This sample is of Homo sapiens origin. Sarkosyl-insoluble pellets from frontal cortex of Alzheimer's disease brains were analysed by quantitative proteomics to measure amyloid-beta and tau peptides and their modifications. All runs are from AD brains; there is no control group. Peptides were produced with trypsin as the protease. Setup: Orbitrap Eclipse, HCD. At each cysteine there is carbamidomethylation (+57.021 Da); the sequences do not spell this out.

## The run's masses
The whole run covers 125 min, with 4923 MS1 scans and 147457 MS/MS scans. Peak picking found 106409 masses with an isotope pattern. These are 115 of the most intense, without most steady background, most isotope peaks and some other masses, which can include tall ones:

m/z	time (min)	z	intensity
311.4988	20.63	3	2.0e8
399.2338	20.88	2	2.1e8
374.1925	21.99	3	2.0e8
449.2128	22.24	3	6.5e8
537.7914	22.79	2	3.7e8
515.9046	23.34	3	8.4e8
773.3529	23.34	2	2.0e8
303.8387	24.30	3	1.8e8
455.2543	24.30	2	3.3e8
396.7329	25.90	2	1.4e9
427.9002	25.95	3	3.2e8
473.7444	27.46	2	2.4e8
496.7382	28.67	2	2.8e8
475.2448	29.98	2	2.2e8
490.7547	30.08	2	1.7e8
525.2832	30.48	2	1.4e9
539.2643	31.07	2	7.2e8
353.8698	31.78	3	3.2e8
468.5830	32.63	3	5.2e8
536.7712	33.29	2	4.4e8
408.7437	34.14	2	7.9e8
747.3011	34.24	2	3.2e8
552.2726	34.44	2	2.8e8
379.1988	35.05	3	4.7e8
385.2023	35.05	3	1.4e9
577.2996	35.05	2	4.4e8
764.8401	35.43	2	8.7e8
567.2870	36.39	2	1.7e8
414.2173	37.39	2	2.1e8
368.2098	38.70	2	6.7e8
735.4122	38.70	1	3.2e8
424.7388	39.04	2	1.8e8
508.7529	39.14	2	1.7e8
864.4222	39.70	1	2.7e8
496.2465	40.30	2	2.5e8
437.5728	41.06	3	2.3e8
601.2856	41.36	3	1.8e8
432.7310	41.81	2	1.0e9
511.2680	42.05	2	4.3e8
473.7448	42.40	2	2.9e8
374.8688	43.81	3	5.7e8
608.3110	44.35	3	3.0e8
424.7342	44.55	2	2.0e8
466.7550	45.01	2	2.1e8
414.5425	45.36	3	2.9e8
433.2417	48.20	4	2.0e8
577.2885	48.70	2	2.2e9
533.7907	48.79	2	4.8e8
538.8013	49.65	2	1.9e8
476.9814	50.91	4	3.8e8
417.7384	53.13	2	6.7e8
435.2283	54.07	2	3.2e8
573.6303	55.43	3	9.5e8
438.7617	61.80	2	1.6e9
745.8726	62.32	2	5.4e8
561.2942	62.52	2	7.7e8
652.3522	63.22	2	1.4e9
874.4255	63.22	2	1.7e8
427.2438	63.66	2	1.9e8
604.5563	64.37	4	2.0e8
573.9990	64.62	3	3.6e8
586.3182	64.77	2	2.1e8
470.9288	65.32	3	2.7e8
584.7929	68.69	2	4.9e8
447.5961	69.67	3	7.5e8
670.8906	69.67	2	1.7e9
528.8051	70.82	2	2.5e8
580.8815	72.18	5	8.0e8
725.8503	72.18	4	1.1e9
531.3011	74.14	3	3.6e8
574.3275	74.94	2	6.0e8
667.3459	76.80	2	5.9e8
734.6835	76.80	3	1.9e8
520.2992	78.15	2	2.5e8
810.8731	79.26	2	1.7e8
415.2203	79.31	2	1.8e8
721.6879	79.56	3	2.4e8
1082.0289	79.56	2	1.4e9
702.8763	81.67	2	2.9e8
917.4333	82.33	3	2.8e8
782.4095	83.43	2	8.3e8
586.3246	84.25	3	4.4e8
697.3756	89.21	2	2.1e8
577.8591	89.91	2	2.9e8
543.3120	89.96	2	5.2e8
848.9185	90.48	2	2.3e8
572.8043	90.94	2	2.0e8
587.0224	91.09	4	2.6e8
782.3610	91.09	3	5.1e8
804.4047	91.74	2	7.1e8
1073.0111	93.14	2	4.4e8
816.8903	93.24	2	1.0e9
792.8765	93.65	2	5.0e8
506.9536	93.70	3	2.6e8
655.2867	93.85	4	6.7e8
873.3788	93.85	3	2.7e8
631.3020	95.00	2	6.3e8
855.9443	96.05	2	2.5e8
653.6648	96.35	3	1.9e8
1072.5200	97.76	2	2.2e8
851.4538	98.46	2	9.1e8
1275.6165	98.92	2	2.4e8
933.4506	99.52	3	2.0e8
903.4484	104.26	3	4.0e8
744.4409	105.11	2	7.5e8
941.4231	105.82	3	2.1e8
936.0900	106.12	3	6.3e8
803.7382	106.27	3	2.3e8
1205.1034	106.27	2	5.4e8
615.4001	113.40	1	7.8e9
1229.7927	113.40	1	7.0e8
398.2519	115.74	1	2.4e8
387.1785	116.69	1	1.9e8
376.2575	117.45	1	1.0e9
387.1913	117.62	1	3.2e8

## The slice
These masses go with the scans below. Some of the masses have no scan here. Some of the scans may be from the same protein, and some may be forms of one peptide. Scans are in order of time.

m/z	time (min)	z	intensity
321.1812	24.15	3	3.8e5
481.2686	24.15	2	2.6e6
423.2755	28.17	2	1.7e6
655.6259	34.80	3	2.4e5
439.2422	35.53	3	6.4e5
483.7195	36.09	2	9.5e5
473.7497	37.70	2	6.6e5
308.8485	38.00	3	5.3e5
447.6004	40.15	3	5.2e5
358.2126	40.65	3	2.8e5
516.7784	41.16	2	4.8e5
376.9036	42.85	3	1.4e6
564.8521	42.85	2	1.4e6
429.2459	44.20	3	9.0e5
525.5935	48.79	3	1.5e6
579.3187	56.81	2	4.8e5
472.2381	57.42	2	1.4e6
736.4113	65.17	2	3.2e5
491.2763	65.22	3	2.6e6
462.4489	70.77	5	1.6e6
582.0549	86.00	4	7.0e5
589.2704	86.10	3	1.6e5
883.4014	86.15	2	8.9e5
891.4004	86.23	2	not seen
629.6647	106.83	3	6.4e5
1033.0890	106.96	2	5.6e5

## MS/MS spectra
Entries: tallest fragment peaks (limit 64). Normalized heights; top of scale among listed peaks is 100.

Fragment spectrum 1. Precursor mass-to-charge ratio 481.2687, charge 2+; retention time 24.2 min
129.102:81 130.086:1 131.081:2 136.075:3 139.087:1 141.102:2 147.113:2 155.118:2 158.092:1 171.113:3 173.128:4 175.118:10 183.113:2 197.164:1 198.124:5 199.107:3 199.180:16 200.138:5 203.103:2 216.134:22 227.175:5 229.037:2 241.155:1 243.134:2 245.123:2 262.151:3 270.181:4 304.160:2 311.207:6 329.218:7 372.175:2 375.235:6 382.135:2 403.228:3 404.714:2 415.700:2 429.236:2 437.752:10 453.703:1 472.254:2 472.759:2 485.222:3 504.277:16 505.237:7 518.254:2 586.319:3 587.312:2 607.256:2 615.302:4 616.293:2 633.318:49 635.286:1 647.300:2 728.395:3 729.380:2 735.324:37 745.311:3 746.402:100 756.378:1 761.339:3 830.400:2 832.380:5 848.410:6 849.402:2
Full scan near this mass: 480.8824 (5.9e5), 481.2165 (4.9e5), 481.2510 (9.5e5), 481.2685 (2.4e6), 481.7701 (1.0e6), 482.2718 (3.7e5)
Peptide: SKLEELSR (prob. 0.99)
Source protein: Ras-specific guanine nucleotide-releasing factor 2 (RASGRF2, O14827) (or a close relative)
Peak identities:
129.102 81 n/a
130.086 1 n/a
131.081 2 n/a
136.075 3 n/a
139.087 1 n/a
141.102 2 n/a
147.113 2 n/a
155.118 2 n/a
158.092 1 y(1)-NH3
171.113 3 n/a
173.128 4 n/a
175.118 10 y(1)
183.113 2 n/a
197.164 1 n/a
198.124 5 b(2)-H2O
199.107 3 b(2)-NH3
199.180 16 n/a
200.138 5 n/a
203.103 2 n/a
216.134 22 b(2)
227.175 5 n/a
229.037 2 n/a
241.155 1 n/a
243.134 2 internal LE
245.123 2 y(2)-NH3
262.151 3 y(2)
270.181 4 n/a
304.160 2 n/a
311.207 6 b(3)-H2O
329.218 7 b(3)
372.175 2 internal LEE
375.235 6 y(3)
382.135 2 n/a
403.228 3 n/a
404.714 2 n/a
415.700 2 n/a
429.236 2 y(7)-NH3++
437.752 10 y(7)++
453.703 1 n/a
472.254 2 n/a
472.759 2 precursor-NH3++
485.222 3 n/a
504.277 16 y(4)
505.237 7 n/a
518.254 2 n/a
586.319 3 n/a
587.312 2 n/a
607.256 2 n/a
615.302 4 y(5)-H2O
616.293 2 y(5)-NH3
633.318 49 y(5)
635.286 1 n/a
647.300 2 n/a
728.395 3 y(6)-H2O
729.380 2 y(6)-NH3
735.324 37 n/a
745.311 3 n/a
746.402 100 y(6)
756.378 1 n/a
761.339 3 n/a
830.400 2 n/a
832.380 5 n/a
848.410 6 n/a
849.402 2 n/a
Another precursor seems to contribute: NIDEHANEDVER, charge 3, m/z 480.88; its peaks: 304.160: y(2), 403.228: y(3), 518.254: y(4), 647.300: y(5), 761.339: y(6), 832.380: y(7)

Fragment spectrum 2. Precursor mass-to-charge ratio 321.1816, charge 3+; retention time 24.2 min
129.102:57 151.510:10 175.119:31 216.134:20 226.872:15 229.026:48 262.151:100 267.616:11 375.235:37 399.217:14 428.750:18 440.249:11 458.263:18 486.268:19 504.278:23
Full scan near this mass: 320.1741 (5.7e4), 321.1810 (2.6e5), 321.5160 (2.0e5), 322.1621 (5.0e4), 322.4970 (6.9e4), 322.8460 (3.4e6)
Same neutral mass as scan 1, at another charge and at about the same time. The peaks in common include that scan's b(2), y(1), y(2), y(3) and y(4).
Peptide: SKLEELSR (prob. 0.99)
Source protein: Ras-specific guanine nucleotide-releasing factor 2 (RASGRF2, O14827) (or a close relative)
Peak identities:
129.102 57 n/a
151.510 10 n/a
175.119 31 y(1)
216.134 20 b(2)
226.872 15 n/a
229.026 48 n/a
262.151 100 y(2)
267.616 11 n/a
375.235 37 y(3)
399.217 14 n/a
428.750 18 y(7)-H2O++
440.249 11 b(4)-H2O
458.263 18 b(4)
486.268 19 y(4)-H2O
504.278 23 y(4)

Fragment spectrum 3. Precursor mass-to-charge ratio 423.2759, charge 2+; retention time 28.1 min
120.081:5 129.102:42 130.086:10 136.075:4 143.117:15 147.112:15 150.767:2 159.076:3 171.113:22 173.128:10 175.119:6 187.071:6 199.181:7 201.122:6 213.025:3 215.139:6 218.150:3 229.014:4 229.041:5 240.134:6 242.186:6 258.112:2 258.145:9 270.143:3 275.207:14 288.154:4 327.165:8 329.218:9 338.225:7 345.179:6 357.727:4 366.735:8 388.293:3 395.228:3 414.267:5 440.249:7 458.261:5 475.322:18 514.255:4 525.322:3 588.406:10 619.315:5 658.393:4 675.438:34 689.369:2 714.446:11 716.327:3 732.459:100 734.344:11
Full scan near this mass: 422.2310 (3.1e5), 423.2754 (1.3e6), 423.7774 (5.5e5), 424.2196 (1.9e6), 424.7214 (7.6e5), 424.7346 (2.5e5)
Peptide: LGSLSLKK (prob. 0.99)
Source protein: Ras-specific guanine nucleotide-releasing factor 2 (RASGRF2, O14827) (or a close relative)
Peak identities:
120.081 5 n/a
129.102 42 y(1)-H2O
130.086 10 y(1)-NH3
136.075 4 n/a
143.117 15 a(2)
147.112 15 y(1)
150.767 2 n/a
159.076 3 n/a
171.113 22 b(2)
173.128 10 internal SL-CO
175.119 6 n/a
187.071 6 n/a
199.181 7 n/a
201.122 6 internal SL
213.025 3 n/a
215.139 6 n/a
218.150 3 n/a
229.014 4 n/a
229.041 5 n/a
240.134 6 b(3)-H2O
242.186 6 internal LK
258.112 2 n/a
258.145 9 b(3)
270.143 3 internal SLS-H2O
275.207 14 y(2)
288.154 4 internal SLS
327.165 8 n/a
329.218 9 y(6)-H2O++
338.225 7 y(6)++
345.179 6 internal GSLS
357.727 4 y(7)-H2O++
366.735 8 y(7)++
388.293 3 y(3)
395.228 3 n/a
414.267 5 precursor-H2O++
440.249 7 b(5)-H2O
458.261 5 b(5)
475.322 18 y(4)
514.255 4 n/a
525.322 3 n/a
588.406 10 y(5)
619.315 5 n/a
658.393 4 n/a
675.438 34 y(6)
689.369 2 n/a
714.446 11 y(7)-H2O
716.327 3 n/a
732.459 100 y(7)
734.344 11 n/a

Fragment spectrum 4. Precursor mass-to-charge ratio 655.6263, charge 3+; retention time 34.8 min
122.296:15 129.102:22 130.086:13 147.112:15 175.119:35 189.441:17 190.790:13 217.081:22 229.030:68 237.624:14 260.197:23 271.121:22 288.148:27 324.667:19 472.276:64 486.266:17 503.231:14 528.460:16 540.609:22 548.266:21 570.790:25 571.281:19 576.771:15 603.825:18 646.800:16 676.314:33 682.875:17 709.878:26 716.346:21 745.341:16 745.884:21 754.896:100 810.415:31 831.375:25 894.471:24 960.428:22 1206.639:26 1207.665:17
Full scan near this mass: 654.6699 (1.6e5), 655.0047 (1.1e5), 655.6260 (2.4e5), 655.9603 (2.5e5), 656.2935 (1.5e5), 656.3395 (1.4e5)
Peptide: MRPYQSNQEDEDPDIK (prob. 0.99)
Source protein: Ras-specific guanine nucleotide-releasing factor 2 (RASGRF2, O14827)
Peak identities:
122.296 15 n/a
129.102 22 y(1)-H2O
130.086 13 y(1)-NH3
147.112 15 y(1)
175.119 35 n/a
189.441 17 n/a
190.790 13 n/a
217.081 22 n/a
229.030 68 n/a
237.624 14 n/a
260.197 23 y(2)
271.121 22 b(2)-NH3
288.148 27 b(2)
324.667 19 n/a
472.276 64 y(4)
486.266 17 n/a
503.231 14 b(8)++
528.460 16 n/a
540.609 22 n/a
548.266 21 b(4)
570.790 25 n/a
571.281 19 n/a
576.771 15 n/a
603.825 18 n/a
646.800 16 n/a
676.314 33 b(5)
682.875 17 n/a
709.878 26 n/a
716.346 21 y(6)
745.341 16 b(6)-H2O
745.884 21 n/a
754.896 100 n/a
810.415 31 n/a
831.375 25 y(7)
894.471 24 n/a
960.428 22 n/a
1206.639 26 n/a
1207.665 17 n/a

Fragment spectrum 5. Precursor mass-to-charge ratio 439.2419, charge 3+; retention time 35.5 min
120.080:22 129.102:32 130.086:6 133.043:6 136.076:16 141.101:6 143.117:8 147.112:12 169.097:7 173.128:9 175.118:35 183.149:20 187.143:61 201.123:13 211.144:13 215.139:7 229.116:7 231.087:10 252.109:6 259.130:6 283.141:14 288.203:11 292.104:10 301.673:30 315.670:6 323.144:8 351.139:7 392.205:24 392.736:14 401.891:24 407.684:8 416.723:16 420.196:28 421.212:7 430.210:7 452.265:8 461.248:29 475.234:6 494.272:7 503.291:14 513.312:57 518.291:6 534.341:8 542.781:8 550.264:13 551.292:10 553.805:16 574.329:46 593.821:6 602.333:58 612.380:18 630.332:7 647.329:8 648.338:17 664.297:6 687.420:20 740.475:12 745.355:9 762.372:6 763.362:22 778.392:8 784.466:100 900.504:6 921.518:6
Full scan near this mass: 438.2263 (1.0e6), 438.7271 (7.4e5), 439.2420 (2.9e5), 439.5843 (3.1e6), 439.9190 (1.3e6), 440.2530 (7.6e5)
Peptide: TLNSCKVPQIR (prob. 0.99)
Source protein: Ras-specific guanine nucleotide-releasing factor 2 (RASGRF2, O14827)
Peak identities:
120.080 22 n/a
129.102 32 n/a
130.086 6 n/a
133.043 6 imm(C(cam))
136.076 16 n/a
141.101 6 n/a
143.117 8 n/a
147.112 12 n/a
169.097 7 n/a
173.128 9 n/a
175.118 35 y(1)
183.149 20 n/a
187.143 61 a(2)
201.123 13 n/a
211.144 13 n/a
215.139 7 b(2)
229.116 7 n/a
231.087 10 n/a
252.109 6 n/a
259.130 6 n/a
283.141 14 n/a
288.203 11 y(2)
292.104 10 n/a
301.673 30 n/a
315.670 6 n/a
323.144 8 n/a
351.139 7 n/a
392.205 24 n/a
392.736 14 n/a
401.891 24 n/a
407.684 8 n/a
416.723 16 n/a
420.196 28 n/a
421.212 7 n/a
430.210 7 n/a
452.265 8 n/a
461.248 29 n/a
475.234 6 internal SCKV
494.272 7 y(8)++
503.291 14 n/a
513.312 57 y(4)
518.291 6 n/a
534.341 8 n/a
542.781 8 y(9)-NH3++
550.264 13 n/a
551.292 10 y(9)++
553.805 16 n/a
574.329 46 n/a
593.821 6 n/a
602.333 58 n/a
612.380 18 y(5)
630.332 7 n/a
647.329 8 n/a
648.338 17 n/a
664.297 6 n/a
687.420 20 n/a
740.475 12 y(6)
745.355 9 n/a
762.372 6 n/a
763.362 22 n/a
778.392 8 n/a
784.466 100 n/a
900.504 6 y(7)
921.518 6 n/a
Another precursor seems to contribute: LPANHPLLTGQR, charge 3, m/z 439.58; its peaks: 211.144: b(2), 461.248: y(4), 574.329: y(5), 630.332: b(6), 784.466: y(7), 921.518: y(8)

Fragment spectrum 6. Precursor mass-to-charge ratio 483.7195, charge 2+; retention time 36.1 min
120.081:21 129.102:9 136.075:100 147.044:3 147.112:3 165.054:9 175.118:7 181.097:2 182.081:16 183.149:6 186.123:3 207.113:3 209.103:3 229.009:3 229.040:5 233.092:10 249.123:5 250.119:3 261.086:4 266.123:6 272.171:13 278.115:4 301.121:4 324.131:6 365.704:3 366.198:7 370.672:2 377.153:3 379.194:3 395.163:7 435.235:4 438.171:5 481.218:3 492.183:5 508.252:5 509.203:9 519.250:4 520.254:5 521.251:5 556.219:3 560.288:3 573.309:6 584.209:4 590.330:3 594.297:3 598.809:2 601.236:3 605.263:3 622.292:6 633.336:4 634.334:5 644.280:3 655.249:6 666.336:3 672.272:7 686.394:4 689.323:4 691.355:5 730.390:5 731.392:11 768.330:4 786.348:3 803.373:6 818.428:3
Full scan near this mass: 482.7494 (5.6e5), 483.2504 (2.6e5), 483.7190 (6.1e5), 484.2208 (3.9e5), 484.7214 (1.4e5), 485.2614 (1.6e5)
Peptide: YNEGHALY (prob. 0.99)
Source protein: Ras-specific guanine nucleotide-releasing factor 2 (RASGRF2, O14827)
Peak identities:
120.081 21 n/a
129.102 9 n/a
136.075 100 imm(Y)
147.044 3 n/a
147.112 3 n/a
165.054 9 n/a
175.118 7 n/a
181.097 2 n/a
182.081 16 y(1)
183.149 6 n/a
186.123 3 n/a
207.113 3 n/a
209.103 3 internal HA
229.009 3 n/a
229.040 5 n/a
233.092 10 n/a
249.123 5 n/a
250.119 3 a(2)
261.086 4 b(2)-NH3
266.123 6 internal GHA
272.171 13 n/a
278.115 4 b(2)
301.121 4 b(5)++
324.131 6 internal EGH
365.704 3 n/a
366.198 7 y(3)
370.672 2 n/a
377.153 3 n/a
379.194 3 n/a
395.163 7 n/a
435.235 4 n/a
438.171 5 internal NEGH
481.218 3 n/a
492.183 5 n/a
508.252 5 n/a
509.203 9 n/a
519.250 4 n/a
520.254 5 n/a
521.251 5 n/a
556.219 3 n/a
560.288 3 y(5)
573.309 6 n/a
584.209 4 b(5)-NH3
590.330 3 n/a
594.297 3 n/a
598.809 2 n/a
601.236 3 b(5)
605.263 3 n/a
622.292 6 n/a
633.336 4 n/a
634.334 5 n/a
644.280 3 a(6)
655.249 6 b(6)-NH3
666.336 3 n/a
672.272 7 b(6)
686.394 4 n/a
689.323 4 y(6)
691.355 5 n/a
730.390 5 n/a
731.392 11 n/a
768.330 4 b(7)-NH3
786.348 3 y(7)-NH3
803.373 6 y(7)
818.428 3 n/a

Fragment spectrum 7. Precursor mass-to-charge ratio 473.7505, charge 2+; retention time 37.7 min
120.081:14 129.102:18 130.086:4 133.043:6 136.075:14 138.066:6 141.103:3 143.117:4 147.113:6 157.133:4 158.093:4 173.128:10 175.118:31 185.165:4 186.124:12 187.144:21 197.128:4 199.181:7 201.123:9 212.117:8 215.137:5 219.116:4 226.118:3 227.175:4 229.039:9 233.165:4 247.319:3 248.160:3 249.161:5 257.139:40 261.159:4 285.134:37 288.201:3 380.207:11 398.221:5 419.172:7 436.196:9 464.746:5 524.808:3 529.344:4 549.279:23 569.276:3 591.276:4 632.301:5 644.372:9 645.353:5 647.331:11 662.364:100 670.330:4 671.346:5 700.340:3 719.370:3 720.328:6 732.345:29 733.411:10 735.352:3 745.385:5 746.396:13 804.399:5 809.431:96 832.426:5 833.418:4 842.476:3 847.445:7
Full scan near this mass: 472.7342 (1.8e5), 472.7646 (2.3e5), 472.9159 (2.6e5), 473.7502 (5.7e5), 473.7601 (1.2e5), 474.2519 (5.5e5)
Peptide: HFLICTR (prob. 0.99)
Source protein: Ras-specific guanine nucleotide-releasing factor 2 (RASGRF2, O14827)
Peak identities:
120.081 14 imm(F)
129.102 18 n/a
130.086 4 n/a
133.043 6 imm(C(cam))
136.075 14 n/a
138.066 6 n/a
141.103 3 n/a
143.117 4 n/a
147.113 6 n/a
157.133 4 n/a
158.093 4 y(1)-NH3
173.128 10 n/a
175.118 31 y(1)
185.165 4 n/a
186.124 12 n/a
187.144 21 n/a
197.128 4 n/a
199.181 7 internal LI-CO
201.123 9 n/a
212.117 8 n/a
215.137 5 n/a
219.116 4 n/a
226.118 3 n/a
227.175 4 internal LI
229.039 9 n/a
233.165 4 internal FL-CO
247.319 3 n/a
248.160 3 n/a
249.161 5 n/a
257.139 40 a(2)
261.159 4 internal FL
285.134 37 b(2)
288.201 3 n/a
380.207 11 b(3)-H2O
398.221 5 b(3)
419.172 7 y(3)-NH3
436.196 9 y(3)
464.746 5 precursor-H2O++
524.808 3 n/a
529.344 4 n/a
549.279 23 y(4)
569.276 3 n/a
591.276 4 n/a
632.301 5 n/a
644.372 9 n/a
645.353 5 n/a
647.331 11 n/a
662.364 100 y(5)
670.330 4 n/a
671.346 5 n/a
700.340 3 n/a
719.370 3 n/a
720.328 6 n/a
732.345 29 n/a
733.411 10 n/a
735.352 3 n/a
745.385 5 n/a
746.396 13 n/a
804.399 5 n/a
809.431 96 y(6)
832.426 5 n/a
833.418 4 n/a
842.476 3 n/a
847.445 7 n/a

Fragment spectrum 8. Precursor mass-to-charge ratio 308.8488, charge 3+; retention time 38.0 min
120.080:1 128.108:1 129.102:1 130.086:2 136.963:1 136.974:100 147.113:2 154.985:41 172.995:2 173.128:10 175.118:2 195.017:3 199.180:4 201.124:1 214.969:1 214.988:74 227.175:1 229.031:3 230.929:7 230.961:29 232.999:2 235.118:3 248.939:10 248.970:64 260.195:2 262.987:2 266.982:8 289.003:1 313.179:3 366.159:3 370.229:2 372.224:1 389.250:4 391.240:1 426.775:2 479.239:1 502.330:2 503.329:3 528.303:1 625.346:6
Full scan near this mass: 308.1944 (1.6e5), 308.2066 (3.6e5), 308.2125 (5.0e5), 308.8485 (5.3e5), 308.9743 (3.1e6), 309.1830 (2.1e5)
Peptide: VTVPHMIK (prob. 0.90)
Source protein: Ras-specific guanine nucleotide-releasing factor 2 (RASGRF2, O14827)
Peak identities:
120.080 1 n/a
128.108 1 n/a
129.102 1 y(1)-H2O
130.086 2 y(1)-NH3
136.963 1 n/a
136.974 100 n/a
147.113 2 y(1)
154.985 41 n/a
172.995 2 n/a
173.128 10 a(2)
175.118 2 n/a
195.017 3 n/a
199.180 4 n/a
201.124 1 b(2)
214.969 1 n/a
214.988 74 n/a
227.175 1 n/a
229.031 3 n/a
230.929 7 n/a
230.961 29 n/a
232.999 2 n/a
235.118 3 n/a
248.939 10 n/a
248.970 64 n/a
260.195 2 y(2)
262.987 2 n/a
266.982 8 n/a
289.003 1 n/a
313.179 3 y(5)++
366.159 3 n/a
370.229 2 n/a
372.224 1 n/a
389.250 4 n/a
391.240 1 y(3)
426.775 2 n/a
479.239 1 n/a
502.330 2 n/a
503.329 3 n/a
528.303 1 y(4)
625.346 6 y(5)

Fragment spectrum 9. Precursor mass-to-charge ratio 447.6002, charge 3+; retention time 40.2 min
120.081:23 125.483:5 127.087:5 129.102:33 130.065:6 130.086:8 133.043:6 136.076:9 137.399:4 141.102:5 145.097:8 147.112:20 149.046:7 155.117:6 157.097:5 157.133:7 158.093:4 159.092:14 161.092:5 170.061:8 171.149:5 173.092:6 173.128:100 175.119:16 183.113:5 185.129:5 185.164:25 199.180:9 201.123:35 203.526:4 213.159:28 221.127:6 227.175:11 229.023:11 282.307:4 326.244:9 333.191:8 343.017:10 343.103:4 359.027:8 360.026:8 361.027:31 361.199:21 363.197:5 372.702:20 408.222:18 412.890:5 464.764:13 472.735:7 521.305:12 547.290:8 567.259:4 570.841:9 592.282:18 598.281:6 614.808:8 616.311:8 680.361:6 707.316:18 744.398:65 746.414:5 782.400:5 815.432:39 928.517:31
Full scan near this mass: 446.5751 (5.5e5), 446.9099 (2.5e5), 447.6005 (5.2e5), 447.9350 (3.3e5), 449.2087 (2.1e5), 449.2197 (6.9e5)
Peptide: TVVLLAPSRQEK (prob. 0.99)
Source protein: Ras-specific guanine nucleotide-releasing factor 2 (RASGRF2, O14827)
Peak identities:
120.081 23 n/a
125.483 5 n/a
127.087 5 n/a
129.102 33 y(1)-H2O
130.065 6 n/a
130.086 8 y(1)-NH3
133.043 6 n/a
136.076 9 n/a
137.399 4 n/a
141.102 5 n/a
145.097 8 n/a
147.112 20 y(1)
149.046 7 n/a
155.117 6 n/a
157.097 5 n/a
157.133 7 internal LA-CO
158.093 4 n/a
159.092 14 n/a
161.092 5 n/a
170.061 8 n/a
171.149 5 n/a
173.092 6 n/a
173.128 100 a(2)
175.119 16 n/a
183.113 5 b(2)-H2O
185.129 5 internal LA
185.164 25 internal VL-CO
199.180 9 internal LL-CO
201.123 35 b(2)
203.526 4 n/a
213.159 28 internal VL
221.127 6 n/a
227.175 11 internal LL
229.023 11 n/a
282.307 4 n/a
326.244 9 internal VLL
333.191 8 n/a
343.017 10 n/a
343.103 4 n/a
359.027 8 n/a
360.026 8 n/a
361.027 31 n/a
361.199 21 n/a
363.197 5 n/a
372.702 20 y(6)++
408.222 18 y(7)++
412.890 5 n/a
464.764 13 y(8)++
472.735 7 n/a
521.305 12 y(9)++
547.290 8 n/a
567.259 4 n/a
570.841 9 y(10)++
592.282 18 n/a
598.281 6 n/a
614.808 8 n/a
616.311 8 n/a
680.361 6 n/a
707.316 18 n/a
744.398 65 y(6)
746.414 5 n/a
782.400 5 n/a
815.432 39 y(7)
928.517 31 y(8)

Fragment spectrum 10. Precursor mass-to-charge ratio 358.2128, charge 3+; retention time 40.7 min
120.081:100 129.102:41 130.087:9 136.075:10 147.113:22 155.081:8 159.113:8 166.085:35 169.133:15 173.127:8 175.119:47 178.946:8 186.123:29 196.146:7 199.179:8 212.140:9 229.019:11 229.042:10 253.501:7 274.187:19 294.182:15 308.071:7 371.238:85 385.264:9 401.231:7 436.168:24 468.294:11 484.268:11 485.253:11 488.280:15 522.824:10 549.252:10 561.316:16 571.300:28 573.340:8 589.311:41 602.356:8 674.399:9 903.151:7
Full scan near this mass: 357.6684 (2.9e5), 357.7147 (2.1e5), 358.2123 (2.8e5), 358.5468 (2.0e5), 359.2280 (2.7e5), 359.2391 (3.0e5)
Peptide: RPFTSIPVR (prob. 0.98)
Source protein: Ras-specific guanine nucleotide-releasing factor 2 (RASGRF2, O14827)
Peak identities:
120.081 100 imm(F)
129.102 41 n/a
130.087 9 n/a
136.075 10 n/a
147.113 22 n/a
155.081 8 n/a
159.113 8 n/a
166.085 35 n/a
169.133 15 n/a
173.127 8 n/a
175.119 47 y(1)
178.946 8 n/a
186.123 29 y(3)++
196.146 7 n/a
199.179 8 n/a
212.140 9 n/a
229.019 11 n/a
229.042 10 n/a
253.501 7 n/a
274.187 19 y(2)
294.182 15 n/a
308.071 7 n/a
371.238 85 y(3)
385.264 9 n/a
401.231 7 b(3)
436.168 24 n/a
468.294 11 n/a
484.268 11 b(4)-H2O
485.253 11 b(4)-NH3
488.280 15 n/a
522.824 10 n/a
549.252 10 n/a
561.316 16 a(5)
571.300 28 b(5)-H2O
573.340 8 n/a
589.311 41 b(5)
602.356 8 n/a
674.399 9 n/a
903.151 7 n/a

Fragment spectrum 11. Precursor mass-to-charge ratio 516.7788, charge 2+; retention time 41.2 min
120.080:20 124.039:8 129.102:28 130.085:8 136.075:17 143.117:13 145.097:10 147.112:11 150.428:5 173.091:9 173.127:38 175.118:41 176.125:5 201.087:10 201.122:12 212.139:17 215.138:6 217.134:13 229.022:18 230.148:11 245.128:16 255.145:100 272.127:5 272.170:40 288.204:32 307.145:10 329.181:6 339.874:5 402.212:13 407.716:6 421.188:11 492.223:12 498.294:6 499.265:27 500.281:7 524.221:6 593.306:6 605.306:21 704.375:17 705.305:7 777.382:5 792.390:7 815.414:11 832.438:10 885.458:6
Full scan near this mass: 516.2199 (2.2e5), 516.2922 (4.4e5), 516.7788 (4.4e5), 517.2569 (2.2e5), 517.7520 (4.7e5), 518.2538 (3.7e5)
Peptide: SLQVLANCK (prob. 0.99)
Source protein: Ras-specific guanine nucleotide-releasing factor 2 (RASGRF2, O14827)
Peak identities:
120.080 20 n/a
124.039 8 n/a
129.102 28 y(1)-H2O
130.085 8 y(1)-NH3
136.075 17 n/a
143.117 13 n/a
145.097 10 n/a
147.112 11 y(1)
150.428 5 n/a
173.091 9 n/a
173.127 38 a(2)
175.118 41 n/a
176.125 5 n/a
201.087 10 n/a
201.122 12 b(2)
212.139 17 n/a
215.138 6 n/a
217.134 13 n/a
229.022 18 n/a
230.148 11 n/a
245.128 16 n/a
255.145 100 n/a
272.127 5 n/a
272.170 40 n/a
288.204 32 n/a
307.145 10 y(2)
329.181 6 b(3)
339.874 5 n/a
402.212 13 n/a
407.716 6 n/a
421.188 11 y(3)
492.223 12 y(4)
498.294 6 n/a
499.265 27 n/a
500.281 7 n/a
524.221 6 n/a
593.306 6 n/a
605.306 21 y(5)
704.375 17 y(6)
705.305 7 n/a
777.382 5 n/a
792.390 7 n/a
815.414 11 y(7)-NH3
832.438 10 y(7)
885.458 6 n/a

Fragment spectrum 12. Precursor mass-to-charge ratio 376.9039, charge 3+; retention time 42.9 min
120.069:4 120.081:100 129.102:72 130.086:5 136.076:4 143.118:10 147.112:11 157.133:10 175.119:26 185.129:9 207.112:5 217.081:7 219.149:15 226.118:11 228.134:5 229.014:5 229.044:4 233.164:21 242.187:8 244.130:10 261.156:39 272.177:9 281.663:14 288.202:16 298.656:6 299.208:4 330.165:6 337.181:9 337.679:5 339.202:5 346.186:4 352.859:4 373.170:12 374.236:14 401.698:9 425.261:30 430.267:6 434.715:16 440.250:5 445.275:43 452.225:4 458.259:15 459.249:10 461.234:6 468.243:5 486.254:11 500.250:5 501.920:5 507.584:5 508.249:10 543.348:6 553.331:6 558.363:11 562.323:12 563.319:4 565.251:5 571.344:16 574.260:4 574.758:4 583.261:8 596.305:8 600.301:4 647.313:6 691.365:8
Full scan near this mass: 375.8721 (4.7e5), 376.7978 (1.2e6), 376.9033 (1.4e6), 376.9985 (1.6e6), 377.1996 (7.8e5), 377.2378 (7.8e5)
Peptide: LKSEIIALNK (prob. 0.99)
Source protein: Ras-specific guanine nucleotide-releasing factor 2 (RASGRF2, O14827)
Peak identities:
120.069 4 n/a
120.081 100 n/a
129.102 72 y(1)-H2O
130.086 5 y(1)-NH3
136.076 4 n/a
143.118 10 n/a
147.112 11 y(1)
157.133 10 n/a
175.119 26 n/a
185.129 9 n/a
207.112 5 n/a
217.081 7 n/a
219.149 15 n/a
226.118 11 n/a
228.134 5 n/a
229.014 5 n/a
229.044 4 n/a
233.164 21 n/a
242.187 8 b(2)
244.130 10 y(2)-NH3
261.156 39 y(2)
272.177 9 n/a
281.663 14 n/a
288.202 16 n/a
298.656 6 n/a
299.208 4 n/a
330.165 6 internal SEI
337.181 9 n/a
337.679 5 n/a
339.202 5 n/a
346.186 4 n/a
352.859 4 n/a
373.170 12 n/a
374.236 14 y(3)
401.698 9 n/a
425.261 30 n/a
430.267 6 a(4)
434.715 16 n/a
440.250 5 b(4)-H2O
445.275 43 y(4)
452.225 4 n/a
458.259 15 b(4)
459.249 10 n/a
461.234 6 n/a
468.243 5 n/a
486.254 11 n/a
500.250 5 n/a
501.920 5 n/a
507.584 5 n/a
508.249 10 n/a
543.348 6 a(5)
553.331 6 b(5)-H2O
558.363 11 y(5)
562.323 12 n/a
563.319 4 n/a
565.251 5 n/a
571.344 16 b(5)
574.260 4 n/a
574.758 4 n/a
583.261 8 n/a
596.305 8 n/a
600.301 4 n/a
647.313 6 n/a
691.365 8 n/a

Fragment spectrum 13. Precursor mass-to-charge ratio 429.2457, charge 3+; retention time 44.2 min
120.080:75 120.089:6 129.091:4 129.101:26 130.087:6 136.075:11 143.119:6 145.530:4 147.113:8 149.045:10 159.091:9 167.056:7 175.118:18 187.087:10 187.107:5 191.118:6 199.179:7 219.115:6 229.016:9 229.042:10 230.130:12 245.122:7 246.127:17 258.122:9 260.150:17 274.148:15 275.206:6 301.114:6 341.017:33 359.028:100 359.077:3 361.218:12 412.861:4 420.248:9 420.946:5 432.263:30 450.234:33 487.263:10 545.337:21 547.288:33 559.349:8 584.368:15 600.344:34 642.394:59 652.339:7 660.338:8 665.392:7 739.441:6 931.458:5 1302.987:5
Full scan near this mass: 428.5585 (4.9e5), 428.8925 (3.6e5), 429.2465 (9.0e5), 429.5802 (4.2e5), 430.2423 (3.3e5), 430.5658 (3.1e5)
Peptide: KFSSPPPLAVSR (prob. 0.99)
Source protein: Ras-specific guanine nucleotide-releasing factor 2 (RASGRF2, O14827)
Peak identities:
120.080 75 imm(F)
120.089 6 n/a
129.091 4 n/a
129.101 26 n/a
130.087 6 n/a
136.075 11 n/a
143.119 6 n/a
145.530 4 n/a
147.113 8 n/a
149.045 10 n/a
159.091 9 n/a
167.056 7 n/a
175.118 18 y(1)
187.087 10 n/a
187.107 5 n/a
191.118 6 n/a
199.179 7 n/a
219.115 6 n/a
229.016 9 n/a
229.042 10 n/a
230.130 12 n/a
245.122 7 y(2)-NH3
246.127 17 n/a
258.122 9 n/a
260.150 17 n/a
274.148 15 b(5)++
275.206 6 n/a
301.114 6 n/a
341.017 33 n/a
359.028 100 n/a
359.077 3 n/a
361.218 12 y(3)
412.861 4 n/a
420.248 9 n/a
420.946 5 n/a
432.263 30 y(4)
450.234 33 b(4)
487.263 10 n/a
545.337 21 y(5)
547.288 33 b(5)
559.349 8 n/a
584.368 15 n/a
600.344 34 n/a
642.394 59 y(6)
652.339 7 n/a
660.338 8 n/a
665.392 7 n/a
739.441 6 y(7)
931.458 5 n/a
1302.987 5 n/a

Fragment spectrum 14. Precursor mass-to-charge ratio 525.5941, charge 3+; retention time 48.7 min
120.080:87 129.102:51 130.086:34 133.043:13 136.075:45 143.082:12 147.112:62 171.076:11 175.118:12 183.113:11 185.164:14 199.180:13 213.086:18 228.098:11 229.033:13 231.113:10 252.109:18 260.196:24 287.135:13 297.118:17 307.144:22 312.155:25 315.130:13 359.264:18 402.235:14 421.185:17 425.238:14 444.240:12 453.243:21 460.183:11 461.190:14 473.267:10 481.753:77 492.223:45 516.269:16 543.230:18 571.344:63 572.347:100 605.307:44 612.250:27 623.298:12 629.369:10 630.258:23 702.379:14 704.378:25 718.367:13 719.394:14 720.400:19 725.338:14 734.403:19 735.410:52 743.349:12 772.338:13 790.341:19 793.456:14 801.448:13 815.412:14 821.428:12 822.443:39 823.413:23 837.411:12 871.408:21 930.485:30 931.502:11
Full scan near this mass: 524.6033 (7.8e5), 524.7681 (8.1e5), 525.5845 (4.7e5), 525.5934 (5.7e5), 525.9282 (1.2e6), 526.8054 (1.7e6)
Against scan 11, the neutral mass is about 542.22 Da heavier. Recurring here: that scan's y(1), y(2), y(3), y(4), y(5) and y(6). Moved by the same mass: scan 11's b(2) to 743.349 (b(6) here), b(3) to 871.408 (b(7) here).
Peptide: NHQYSLQVLANCK (prob. 0.99)
Source protein: Ras-specific guanine nucleotide-releasing factor 2 (RASGRF2, O14827)
Peak identities:
120.080 87 n/a
129.102 51 y(1)-H2O
130.086 34 y(1)-NH3
133.043 13 imm(C(cam))
136.075 45 imm(Y)
143.082 12 n/a
147.112 62 y(1)
171.076 11 n/a
175.118 12 n/a
183.113 11 n/a
185.164 14 n/a
199.180 13 n/a
213.086 18 n/a
228.098 11 n/a
229.033 13 n/a
231.113 10 n/a
252.109 18 b(2)
260.196 24 n/a
287.135 13 n/a
297.118 17 n/a
307.144 22 y(2)
312.155 25 n/a
315.130 13 n/a
359.264 18 n/a
402.235 14 n/a
421.185 17 y(3)
425.238 14 n/a
444.240 12 n/a
453.243 21 n/a
460.183 11 n/a
461.190 14 n/a
473.267 10 y(8)++
481.753 77 n/a
492.223 45 y(4)
516.269 16 n/a
543.230 18 b(4)
571.344 63 n/a
572.347 100 n/a
605.307 44 y(5)
612.250 27 b(5)-H2O
623.298 12 n/a
629.369 10 n/a
630.258 23 b(5)
702.379 14 n/a
704.378 25 y(6)
718.367 13 n/a
719.394 14 n/a
720.400 19 n/a
725.338 14 b(6)-H2O
734.403 19 n/a
735.410 52 n/a
743.349 12 b(6)
772.338 13 n/a
790.341 19 n/a
793.456 14 n/a
801.448 13 n/a
815.412 14 y(7)-NH3
821.428 12 n/a
822.443 39 n/a
823.413 23 n/a
837.411 12 n/a
871.408 21 b(7)
930.485 30 n/a
931.502 11 n/a

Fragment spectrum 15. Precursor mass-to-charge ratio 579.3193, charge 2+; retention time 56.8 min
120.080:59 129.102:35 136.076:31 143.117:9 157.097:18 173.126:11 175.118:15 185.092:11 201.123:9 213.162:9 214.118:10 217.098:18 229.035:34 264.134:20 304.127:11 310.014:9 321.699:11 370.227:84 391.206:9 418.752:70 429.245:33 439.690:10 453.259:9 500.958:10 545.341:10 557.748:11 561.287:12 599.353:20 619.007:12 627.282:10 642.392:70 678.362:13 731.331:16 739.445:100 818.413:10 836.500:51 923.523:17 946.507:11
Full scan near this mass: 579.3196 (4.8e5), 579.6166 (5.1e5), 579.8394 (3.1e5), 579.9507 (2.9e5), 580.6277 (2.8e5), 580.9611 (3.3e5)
Compared with scan 13, this peptide measures about 128.09 Da lighter. The peaks in common include scan 13's y(1), y(5), y(6) and y(7).
Peptide: FSSPPPLAVSR (prob. 0.99)
Source protein: Ras-specific guanine nucleotide-releasing factor 2 (RASGRF2, O14827)
Peak identities:
120.080 59 imm(F)
129.102 35 n/a
136.076 31 n/a
143.117 9 n/a
157.097 18 internal SP-CO
173.126 11 n/a
175.118 15 y(1)
185.092 11 internal SP
201.123 9 n/a
213.162 9 n/a
214.118 10 n/a
217.098 18 b(2)-H2O
229.035 34 n/a
264.134 20 n/a
304.127 11 b(3)-H2O
310.014 9 n/a
321.699 11 y(6)++
370.227 84 y(7)++
391.206 9 n/a
418.752 70 y(8)++
429.245 33 n/a
439.690 10 n/a
453.259 9 y(9)-H2O++
500.958 10 n/a
545.341 10 y(5)
557.748 11 n/a
561.287 12 n/a
599.353 20 n/a
619.007 12 n/a
627.282 10 n/a
642.392 70 y(6)
678.362 13 n/a
731.331 16 n/a
739.445 100 y(7)
818.413 10 n/a
836.500 51 y(8)
923.523 17 y(9)
946.507 11 n/a

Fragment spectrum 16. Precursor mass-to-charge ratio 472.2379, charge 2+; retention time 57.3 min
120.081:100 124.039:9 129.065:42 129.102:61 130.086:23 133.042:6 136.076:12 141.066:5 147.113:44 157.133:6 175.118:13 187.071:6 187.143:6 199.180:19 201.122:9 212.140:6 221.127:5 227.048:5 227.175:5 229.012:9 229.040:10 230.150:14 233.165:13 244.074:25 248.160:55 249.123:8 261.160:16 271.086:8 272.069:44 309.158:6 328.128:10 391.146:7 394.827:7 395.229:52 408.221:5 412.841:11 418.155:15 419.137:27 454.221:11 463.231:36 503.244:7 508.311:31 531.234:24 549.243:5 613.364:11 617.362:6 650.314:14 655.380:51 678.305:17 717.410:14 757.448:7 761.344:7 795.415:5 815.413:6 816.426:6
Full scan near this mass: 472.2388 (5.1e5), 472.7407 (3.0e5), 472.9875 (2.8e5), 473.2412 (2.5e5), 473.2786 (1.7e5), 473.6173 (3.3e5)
Peptide: QCFLFTK (prob. 0.99)
Source protein: Ras-specific guanine nucleotide-releasing factor 2 (RASGRF2, O14827)
Peak identities:
120.081 100 imm(F)
124.039 9 n/a
129.065 42 n/a
129.102 61 y(1)-H2O
130.086 23 y(1)-NH3
133.042 6 imm(C(cam))
136.076 12 n/a
141.066 5 n/a
147.113 44 y(1)
157.133 6 n/a
175.118 13 n/a
187.071 6 n/a
187.143 6 n/a
199.180 19 n/a
201.122 9 n/a
212.140 6 n/a
221.127 5 internal FT-CO
227.048 5 n/a
227.175 5 n/a
229.012 9 n/a
229.040 10 n/a
230.150 14 y(2)-H2O
233.165 13 internal FL-CO
244.074 25 n/a
248.160 55 y(2)
249.123 8 internal FT
261.160 16 internal FL
271.086 8 b(2)-H2O
272.069 44 b(2)-NH3
309.158 6 n/a
328.128 10 n/a
391.146 7 n/a
394.827 7 n/a
395.229 52 y(3)
408.221 5 n/a
412.841 11 n/a
418.155 15 b(3)-H2O
419.137 27 b(3)-NH3
454.221 11 n/a
463.231 36 precursor-H2O++
503.244 7 n/a
508.311 31 y(4)
531.234 24 b(4)-H2O
549.243 5 b(4)
613.364 11 n/a
617.362 6 n/a
650.314 14 n/a
655.380 51 y(5)
678.305 17 b(5)-H2O
717.410 14 n/a
757.448 7 n/a
761.344 7 n/a
795.415 5 n/a
815.413 6 y(6)
816.426 6 n/a

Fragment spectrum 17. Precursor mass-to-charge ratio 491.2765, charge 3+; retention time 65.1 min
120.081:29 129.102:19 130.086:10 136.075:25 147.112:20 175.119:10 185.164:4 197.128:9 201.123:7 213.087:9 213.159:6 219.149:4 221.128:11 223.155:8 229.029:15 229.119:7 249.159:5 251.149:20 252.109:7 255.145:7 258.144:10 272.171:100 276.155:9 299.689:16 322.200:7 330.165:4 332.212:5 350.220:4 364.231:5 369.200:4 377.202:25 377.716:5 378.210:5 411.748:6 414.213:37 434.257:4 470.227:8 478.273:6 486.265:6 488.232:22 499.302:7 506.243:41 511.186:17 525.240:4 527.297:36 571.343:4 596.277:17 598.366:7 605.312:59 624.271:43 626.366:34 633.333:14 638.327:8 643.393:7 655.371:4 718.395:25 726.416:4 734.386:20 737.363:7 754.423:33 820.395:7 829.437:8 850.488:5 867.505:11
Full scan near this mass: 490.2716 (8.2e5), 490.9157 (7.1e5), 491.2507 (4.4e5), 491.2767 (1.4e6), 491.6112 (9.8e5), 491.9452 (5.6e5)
Peptide: YIHLVQIVETEK (prob. 0.99)
Source protein: Ras-specific guanine nucleotide-releasing factor 2 (RASGRF2, O14827)
Peak identities:
120.081 29 n/a
129.102 19 y(1)-H2O
130.086 10 y(1)-NH3
136.075 25 imm(Y)
147.112 20 y(1)
175.119 10 n/a
185.164 4 internal LV-CO
197.128 9 n/a
201.123 7 internal VE-CO
213.087 9 n/a
213.159 6 internal LV
219.149 4 n/a
221.128 11 n/a
223.155 8 internal IH-CO
229.029 15 n/a
229.119 7 internal VE
249.159 5 a(2)
251.149 20 internal IH
252.109 7 n/a
255.145 7 b(4)-H2O++
258.144 10 y(2)-H2O
272.171 100 n/a
276.155 9 y(2)
299.689 16 n/a
322.200 7 n/a
330.165 4 internal VET
332.212 5 n/a
350.220 4 internal HLV
364.231 5 internal IHL
369.200 4 b(6)-NH3++
377.202 25 y(3)
377.716 5 b(6)++
378.210 5 n/a
411.748 6 n/a
414.213 37 b(3)
434.257 4 b(7)++
470.227 8 n/a
478.273 6 internal HLVQ
486.265 6 n/a
488.232 22 y(4)-H2O
499.302 7 a(4)
506.243 41 y(4)
511.186 17 n/a
525.240 4 n/a
527.297 36 b(4)
571.343 4 n/a
596.277 17 n/a
598.366 7 a(5)
605.312 59 y(5)
624.271 43 n/a
626.366 34 b(5)
633.333 14 n/a
638.327 8 n/a
643.393 7 n/a
655.371 4 n/a
718.395 25 y(6)
726.416 4 n/a
734.386 20 n/a
737.363 7 n/a
754.423 33 b(6)
820.395 7 n/a
829.437 8 n/a
850.488 5 b(7)-NH3
867.505 11 b(7)
Another precursor seems to contribute: HNSDGIITFVDPR, charge 3, m/z 490.92; its peaks: 175.119: y(1), 252.109: b(2), 272.171: y(2), 486.265: y(4), 511.186: b(5), 624.271: b(6), 633.333: y(5)

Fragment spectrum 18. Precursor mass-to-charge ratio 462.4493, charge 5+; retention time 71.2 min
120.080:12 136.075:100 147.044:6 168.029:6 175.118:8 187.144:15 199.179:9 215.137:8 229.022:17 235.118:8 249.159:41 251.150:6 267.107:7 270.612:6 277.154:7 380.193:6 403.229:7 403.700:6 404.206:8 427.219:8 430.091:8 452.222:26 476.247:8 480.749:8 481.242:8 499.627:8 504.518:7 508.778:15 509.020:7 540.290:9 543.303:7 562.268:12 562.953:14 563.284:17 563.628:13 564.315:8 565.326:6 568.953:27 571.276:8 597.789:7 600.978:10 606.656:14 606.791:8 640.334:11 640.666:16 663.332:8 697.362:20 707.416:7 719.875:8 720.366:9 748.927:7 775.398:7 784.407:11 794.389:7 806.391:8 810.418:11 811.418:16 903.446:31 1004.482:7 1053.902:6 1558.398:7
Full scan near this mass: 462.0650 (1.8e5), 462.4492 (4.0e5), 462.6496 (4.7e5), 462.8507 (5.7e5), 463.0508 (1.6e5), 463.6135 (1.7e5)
Peptide: YILTLHELLAHTPHEHVER (prob. 0.50); or YIITLHELLAHTPHEHVER (prob. 0.50)
Source protein: Ras-specific guanine nucleotide-releasing factor 2 (RASGRF2, O14827) (or a close relative)
Peak identities, assuming the first:
120.080 12 n/a
136.075 100 imm(Y)
147.044 6 n/a
168.029 6 n/a
175.118 8 y(1)
187.144 15 internal LT-CO
199.179 9 n/a
215.137 8 internal LT
229.022 17 n/a
235.118 8 internal PH
249.159 41 a(2)
251.150 6 internal LH
267.107 7 internal HE
270.612 6 n/a
277.154 7 b(2)
380.193 6 internal LHE
403.229 7 y(3)
403.700 6 y(6)++
404.206 8 n/a
427.219 8 n/a
430.091 8 n/a
452.222 26 y(7)++
476.247 8 n/a
480.749 8 n/a
481.242 8 internal TLHE
499.627 8 n/a
504.518 7 n/a
508.778 15 n/a
509.020 7 n/a
540.290 9 y(4)
543.303 7 n/a
562.268 12 y(9)-H2O++
562.953 14 n/a
563.284 17 n/a
563.628 13 n/a
564.315 8 n/a
565.326 6 n/a
568.953 27 y(14)+++
571.276 8 y(9)++
597.789 7 y(10)-H2O++
600.978 10 n/a
606.656 14 y(15)+++
606.791 8 y(10)++
640.334 11 y(16)+++
640.666 16 y(16)+++ 13C
663.332 8 y(11)++
697.362 20 n/a
707.416 7 n/a
719.875 8 y(12)++
720.366 9 n/a
748.927 7 n/a
775.398 7 y(13)-H2O++
784.407 11 y(13)++
794.389 7 n/a
806.391 8 y(6)
810.418 11 n/a
811.418 16 n/a
903.446 31 y(7)
1004.482 7 y(8)
1053.902 6 n/a
1558.398 7 n/a

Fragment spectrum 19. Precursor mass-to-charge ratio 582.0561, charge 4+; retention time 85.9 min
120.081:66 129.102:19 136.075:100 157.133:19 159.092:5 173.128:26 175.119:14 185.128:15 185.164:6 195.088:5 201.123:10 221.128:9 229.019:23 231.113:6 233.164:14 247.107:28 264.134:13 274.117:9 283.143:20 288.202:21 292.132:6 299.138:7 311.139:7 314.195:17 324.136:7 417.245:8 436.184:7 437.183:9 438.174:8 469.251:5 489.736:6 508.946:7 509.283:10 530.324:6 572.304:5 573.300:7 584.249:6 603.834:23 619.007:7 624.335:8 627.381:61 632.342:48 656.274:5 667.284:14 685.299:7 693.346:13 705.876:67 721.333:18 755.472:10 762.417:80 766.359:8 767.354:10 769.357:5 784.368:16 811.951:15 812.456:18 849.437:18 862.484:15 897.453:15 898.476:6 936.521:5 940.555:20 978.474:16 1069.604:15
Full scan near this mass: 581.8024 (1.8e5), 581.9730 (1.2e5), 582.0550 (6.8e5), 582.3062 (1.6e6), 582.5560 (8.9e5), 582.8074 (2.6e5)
Peptide: QYYFTVLFGHEGQKPLELR (prob. 0.99)
Source protein: Ras-specific guanine nucleotide-releasing factor 2 (RASGRF2, O14827)
Peak identities:
120.081 66 imm(F)
129.102 19 n/a
136.075 100 imm(Y)
157.133 19 n/a
159.092 5 n/a
173.128 26 internal TV-CO
175.119 14 y(1)
185.128 15 n/a
185.164 6 n/a
195.088 5 internal GH
201.123 10 internal TV
221.128 9 n/a
229.019 23 n/a
231.113 6 n/a
233.164 14 n/a
247.107 28 n/a
264.134 13 a(2)
274.117 9 b(2)-H2O
283.143 20 internal YF-CO
288.202 21 y(2)
292.132 6 b(2)
299.138 7 n/a
311.139 7 internal YF
314.195 17 y(5)++
324.136 7 n/a
417.245 8 y(3)
436.184 7 n/a
437.183 9 b(3)-H2O
438.174 8 b(3)-NH3
469.251 5 n/a
489.736 6 n/a
508.946 7 n/a
509.283 10 n/a
530.324 6 y(4)
572.304 5 n/a
573.300 7 n/a
584.249 6 b(4)-H2O
603.834 23 y(10)++
619.007 7 n/a
624.335 8 y(16)+++
627.381 61 y(5)
632.342 48 y(11)++
656.274 5 n/a
667.284 14 n/a
685.299 7 b(5)-H2O
693.346 13 n/a
705.876 67 y(12)++
721.333 18 n/a
755.472 10 y(6)
762.417 80 y(13)++
766.359 8 n/a
767.354 10 n/a
769.357 5 n/a
784.368 16 b(6)-H2O
811.951 15 y(14)++
812.456 18 y(14)++ 13C
849.437 18 n/a
862.484 15 y(15)++
897.453 15 b(7)-H2O
898.476 6 n/a
936.521 5 n/a
940.555 20 y(8)
978.474 16 n/a
1069.604 15 y(9)

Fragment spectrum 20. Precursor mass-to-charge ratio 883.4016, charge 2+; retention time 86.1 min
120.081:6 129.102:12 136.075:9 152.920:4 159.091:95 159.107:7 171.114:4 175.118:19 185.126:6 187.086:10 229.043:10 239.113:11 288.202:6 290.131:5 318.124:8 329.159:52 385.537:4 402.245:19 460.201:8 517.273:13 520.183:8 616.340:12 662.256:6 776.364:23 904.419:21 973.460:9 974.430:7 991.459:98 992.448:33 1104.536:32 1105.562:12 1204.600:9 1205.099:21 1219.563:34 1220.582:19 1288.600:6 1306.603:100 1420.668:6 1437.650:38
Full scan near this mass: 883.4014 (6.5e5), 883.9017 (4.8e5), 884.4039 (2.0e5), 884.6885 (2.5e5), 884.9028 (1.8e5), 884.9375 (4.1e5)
Peptide: AAWMSDISQCVDNIR (prob. 0.99)
Source protein: Ras-specific guanine nucleotide-releasing factor 2 (RASGRF2, O14827)
Peak identities:
120.081 6 n/a
129.102 12 n/a
136.075 9 n/a
152.920 4 n/a
159.091 95 imm(W)
159.107 7 n/a
171.114 4 n/a
175.118 19 y(1)
185.126 6 n/a
187.086 10 n/a
229.043 10 n/a
239.113 11 n/a
288.202 6 y(2)
290.131 5 internal WM-CO
318.124 8 internal WM
329.159 52 b(3)
385.537 4 n/a
402.245 19 y(3)
460.201 8 b(4)
517.273 13 y(4)
520.183 8 internal WMSD
616.340 12 y(5)
662.256 6 b(6)
776.364 23 y(6)
904.419 21 y(7)
973.460 9 y(8)-H2O
974.430 7 y(8)-NH3
991.459 98 y(8)
992.448 33 n/a
1104.536 32 y(9)
1105.562 12 n/a
1204.600 9 n/a
1205.099 21 n/a
1219.563 34 y(10)
1220.582 19 n/a
1288.600 6 y(11)-H2O
1306.603 100 y(11)
1420.668 6 n/a
1437.650 38 y(12)

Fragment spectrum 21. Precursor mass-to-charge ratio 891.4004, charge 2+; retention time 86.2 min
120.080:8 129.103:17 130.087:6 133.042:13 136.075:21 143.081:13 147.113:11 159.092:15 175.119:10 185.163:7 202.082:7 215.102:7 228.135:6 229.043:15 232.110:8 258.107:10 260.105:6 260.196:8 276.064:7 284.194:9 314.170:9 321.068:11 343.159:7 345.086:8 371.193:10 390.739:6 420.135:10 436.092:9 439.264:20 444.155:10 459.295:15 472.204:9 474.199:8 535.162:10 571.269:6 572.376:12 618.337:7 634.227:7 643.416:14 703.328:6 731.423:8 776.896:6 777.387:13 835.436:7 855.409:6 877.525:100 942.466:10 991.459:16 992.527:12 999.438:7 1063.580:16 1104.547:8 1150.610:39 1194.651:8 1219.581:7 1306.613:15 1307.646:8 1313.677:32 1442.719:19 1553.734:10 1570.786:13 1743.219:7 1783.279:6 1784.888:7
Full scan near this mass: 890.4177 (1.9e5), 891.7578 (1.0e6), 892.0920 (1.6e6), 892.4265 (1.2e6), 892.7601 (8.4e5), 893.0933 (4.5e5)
Compared with scan 20, this peptide measures about 16.00 Da heavier. Shared peaks include scan 20's y(1), y(8), y(9), y(10) and y(11).
Peptide: AAWM(+15.99)SDISQCVDNIR (prob. 0.90)
Source protein: Ras-specific guanine nucleotide-releasing factor 2 (RASGRF2, O14827)
Peak identities:
120.080 8 n/a
129.103 17 n/a
130.087 6 n/a
133.042 13 imm(C(cam))
136.075 21 n/a
143.081 13 b(2)
147.113 11 n/a
159.092 15 imm(W)
175.119 10 y(1)
185.163 7 n/a
202.082 7 n/a
215.102 7 n/a
228.135 6 n/a
229.043 15 n/a
232.110 8 n/a
258.107 10 n/a
260.105 6 n/a
260.196 8 n/a
276.064 7 n/a
284.194 9 n/a
314.170 9 n/a
321.068 11 n/a
343.159 7 n/a
345.086 8 n/a
371.193 10 n/a
390.739 6 n/a
420.135 10 n/a
436.092 9 n/a
439.264 20 n/a
444.155 10 n/a
459.295 15 n/a
472.204 9 n/a
474.199 8 n/a
535.162 10 n/a
571.269 6 n/a
572.376 12 n/a
618.337 7 n/a
634.227 7 n/a
643.416 14 n/a
703.328 6 n/a
731.423 8 n/a
776.896 6 n/a
777.387 13 n/a
835.436 7 n/a
855.409 6 n/a
877.525 100 n/a
942.466 10 n/a
991.459 16 y(8)
992.527 12 n/a
999.438 7 n/a
1063.580 16 n/a
1104.547 8 y(9)
1150.610 39 n/a
1194.651 8 n/a
1219.581 7 y(10)
1306.613 15 y(11)
1307.646 8 n/a
1313.677 32 n/a
1442.719 19 n/a
1553.734 10 n/a
1570.786 13 n/a
1743.219 7 n/a
1783.279 6 n/a
1784.888 7 n/a
Another precursor seems to contribute: AALDCCVVDVQEYSADPHAIAGALK, charge 3, m/z 891.76; its peaks: 147.113: y(1), 260.196: y(2), 371.193: b(4), 459.295: y(5), 572.376: y(6), 643.416: y(7), 877.525: y(9), 1313.677: y(13), 1442.719: y(14), 1570.786: y(15), 1784.888: y(17)

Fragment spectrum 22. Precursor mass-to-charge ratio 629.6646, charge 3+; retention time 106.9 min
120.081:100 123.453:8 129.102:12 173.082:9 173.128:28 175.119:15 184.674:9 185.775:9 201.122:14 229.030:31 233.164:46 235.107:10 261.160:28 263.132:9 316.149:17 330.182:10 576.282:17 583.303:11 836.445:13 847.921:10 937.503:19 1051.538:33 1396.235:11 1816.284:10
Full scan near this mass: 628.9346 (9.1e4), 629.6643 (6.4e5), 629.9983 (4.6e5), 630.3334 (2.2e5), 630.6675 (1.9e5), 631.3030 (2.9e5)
Peptide: FLSIDFLNTFLHTYR (prob. 0.90)
Source protein: Ras-specific guanine nucleotide-releasing factor 2 (RASGRF2, O14827)
Peak identities:
120.081 100 imm(F)
123.453 8 n/a
129.102 12 n/a
173.082 9 n/a
173.128 28 internal LS-CO
175.119 15 y(1)
184.674 9 n/a
185.775 9 n/a
201.122 14 internal LS
229.030 31 n/a
233.164 46 a(2)
235.107 10 n/a
261.160 28 b(2)
263.132 9 n/a
316.149 17 internal SID
330.182 10 b(3)-H2O
576.282 17 y(4)
583.303 11 n/a
836.445 13 b(7)
847.921 10 b(14)-H2O++
937.503 19 y(7)
1051.538 33 b(9)
1396.235 11 n/a
1816.284 10 n/a

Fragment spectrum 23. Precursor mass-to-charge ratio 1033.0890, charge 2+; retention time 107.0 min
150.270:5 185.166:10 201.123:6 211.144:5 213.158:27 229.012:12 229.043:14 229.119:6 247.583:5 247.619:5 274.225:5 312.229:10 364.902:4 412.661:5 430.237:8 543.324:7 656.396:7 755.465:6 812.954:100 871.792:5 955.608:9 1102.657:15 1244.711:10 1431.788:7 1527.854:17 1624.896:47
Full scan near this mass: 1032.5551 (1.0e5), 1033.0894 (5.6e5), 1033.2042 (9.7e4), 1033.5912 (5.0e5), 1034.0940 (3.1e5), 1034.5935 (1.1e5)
Peptide: IVVEPPDAAAFTVVLLAPSR (prob. 0.99)
Source protein: Ras-specific guanine nucleotide-releasing factor 2 (RASGRF2, O14827)
Peak identities:
150.270 5 n/a
185.166 10 a(2)
201.123 6 internal TV
211.144 5 n/a
213.158 27 b(2)
229.012 12 n/a
229.043 14 n/a
229.119 6 internal VE
247.583 5 n/a
247.619 5 n/a
274.225 5 n/a
312.229 10 b(3)
364.902 4 n/a
412.661 5 n/a
430.237 8 y(4)
543.324 7 y(5)
656.396 7 y(6)
755.465 6 y(7)
812.954 100 y(16)++
871.792 5 n/a
955.608 9 y(9)
1102.657 15 y(10)
1244.711 10 n/a
1431.788 7 n/a
1527.854 17 y(15)
1624.896 47 y(16)

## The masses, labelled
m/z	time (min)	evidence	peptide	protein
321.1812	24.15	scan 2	SKLEELSR	RASGRF2 (or a close relative)
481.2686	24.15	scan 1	SKLEELSR	RASGRF2 (or a close relative)
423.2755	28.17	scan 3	LGSLSLKK	RASGRF2 (or a close relative)
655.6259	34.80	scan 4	MRPYQSNQEDEDPDIK	RASGRF2
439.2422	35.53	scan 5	TLNSCKVPQIR	RASGRF2
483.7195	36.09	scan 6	YNEGHALY	RASGRF2
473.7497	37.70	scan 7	HFLICTR	RASGRF2
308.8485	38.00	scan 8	VTVPHMIK	RASGRF2
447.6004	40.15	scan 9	TVVLLAPSRQEK	RASGRF2
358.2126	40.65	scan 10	RPFTSIPVR	RASGRF2
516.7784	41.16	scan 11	SLQVLANCK	RASGRF2
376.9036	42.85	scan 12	LKSEIIALNK	RASGRF2
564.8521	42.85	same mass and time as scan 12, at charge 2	LKSEIIALNK	RASGRF2
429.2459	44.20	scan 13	KFSSPPPLAVSR	RASGRF2
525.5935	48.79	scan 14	NHQYSLQVLANCK	RASGRF2
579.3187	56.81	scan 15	FSSPPPLAVSR	RASGRF2
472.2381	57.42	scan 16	QCFLFTK	RASGRF2
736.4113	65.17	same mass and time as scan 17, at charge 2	YIHLVQIVETEK	RASGRF2
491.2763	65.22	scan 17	YIHLVQIVETEK	RASGRF2
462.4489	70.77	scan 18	YILTLHELLAHTPHEHVER (I or L uncertain)	RASGRF2 (or a close relative)
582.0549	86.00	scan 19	QYYFTVLFGHEGQKPLELR	RASGRF2
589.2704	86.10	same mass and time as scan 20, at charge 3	AAWMSDISQCVDNIR	RASGRF2
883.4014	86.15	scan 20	AAWMSDISQCVDNIR	RASGRF2
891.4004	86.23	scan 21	AAWM(+15.99)SDISQCVDNIR	RASGRF2
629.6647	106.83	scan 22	FLSIDFLNTFLHTYR	RASGRF2
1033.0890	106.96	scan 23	IVVEPPDAAAFTVVLLAPSR	RASGRF2

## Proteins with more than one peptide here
- Scans 1, 2, 3, 4, 5, 6, 7, 8, 9, 10, 11, 12, 13, 14, 15, 16, 17, 18, 19, 20, 21, 22 and 23: 21 peptides of Ras-specific guanine nucleotide-releasing factor 2 (RASGRF2, O14827). These scans cover residues 7-14, 96-114, 147-158, 178-187, 192-207, 342-354, 391-409, 417-424, 482-489, 494-507, 554-591, 606-613, 630-640, 656-670, 688-696 and 724-735 of its 1237 residues. 3 of the peptides could also come from a close relative.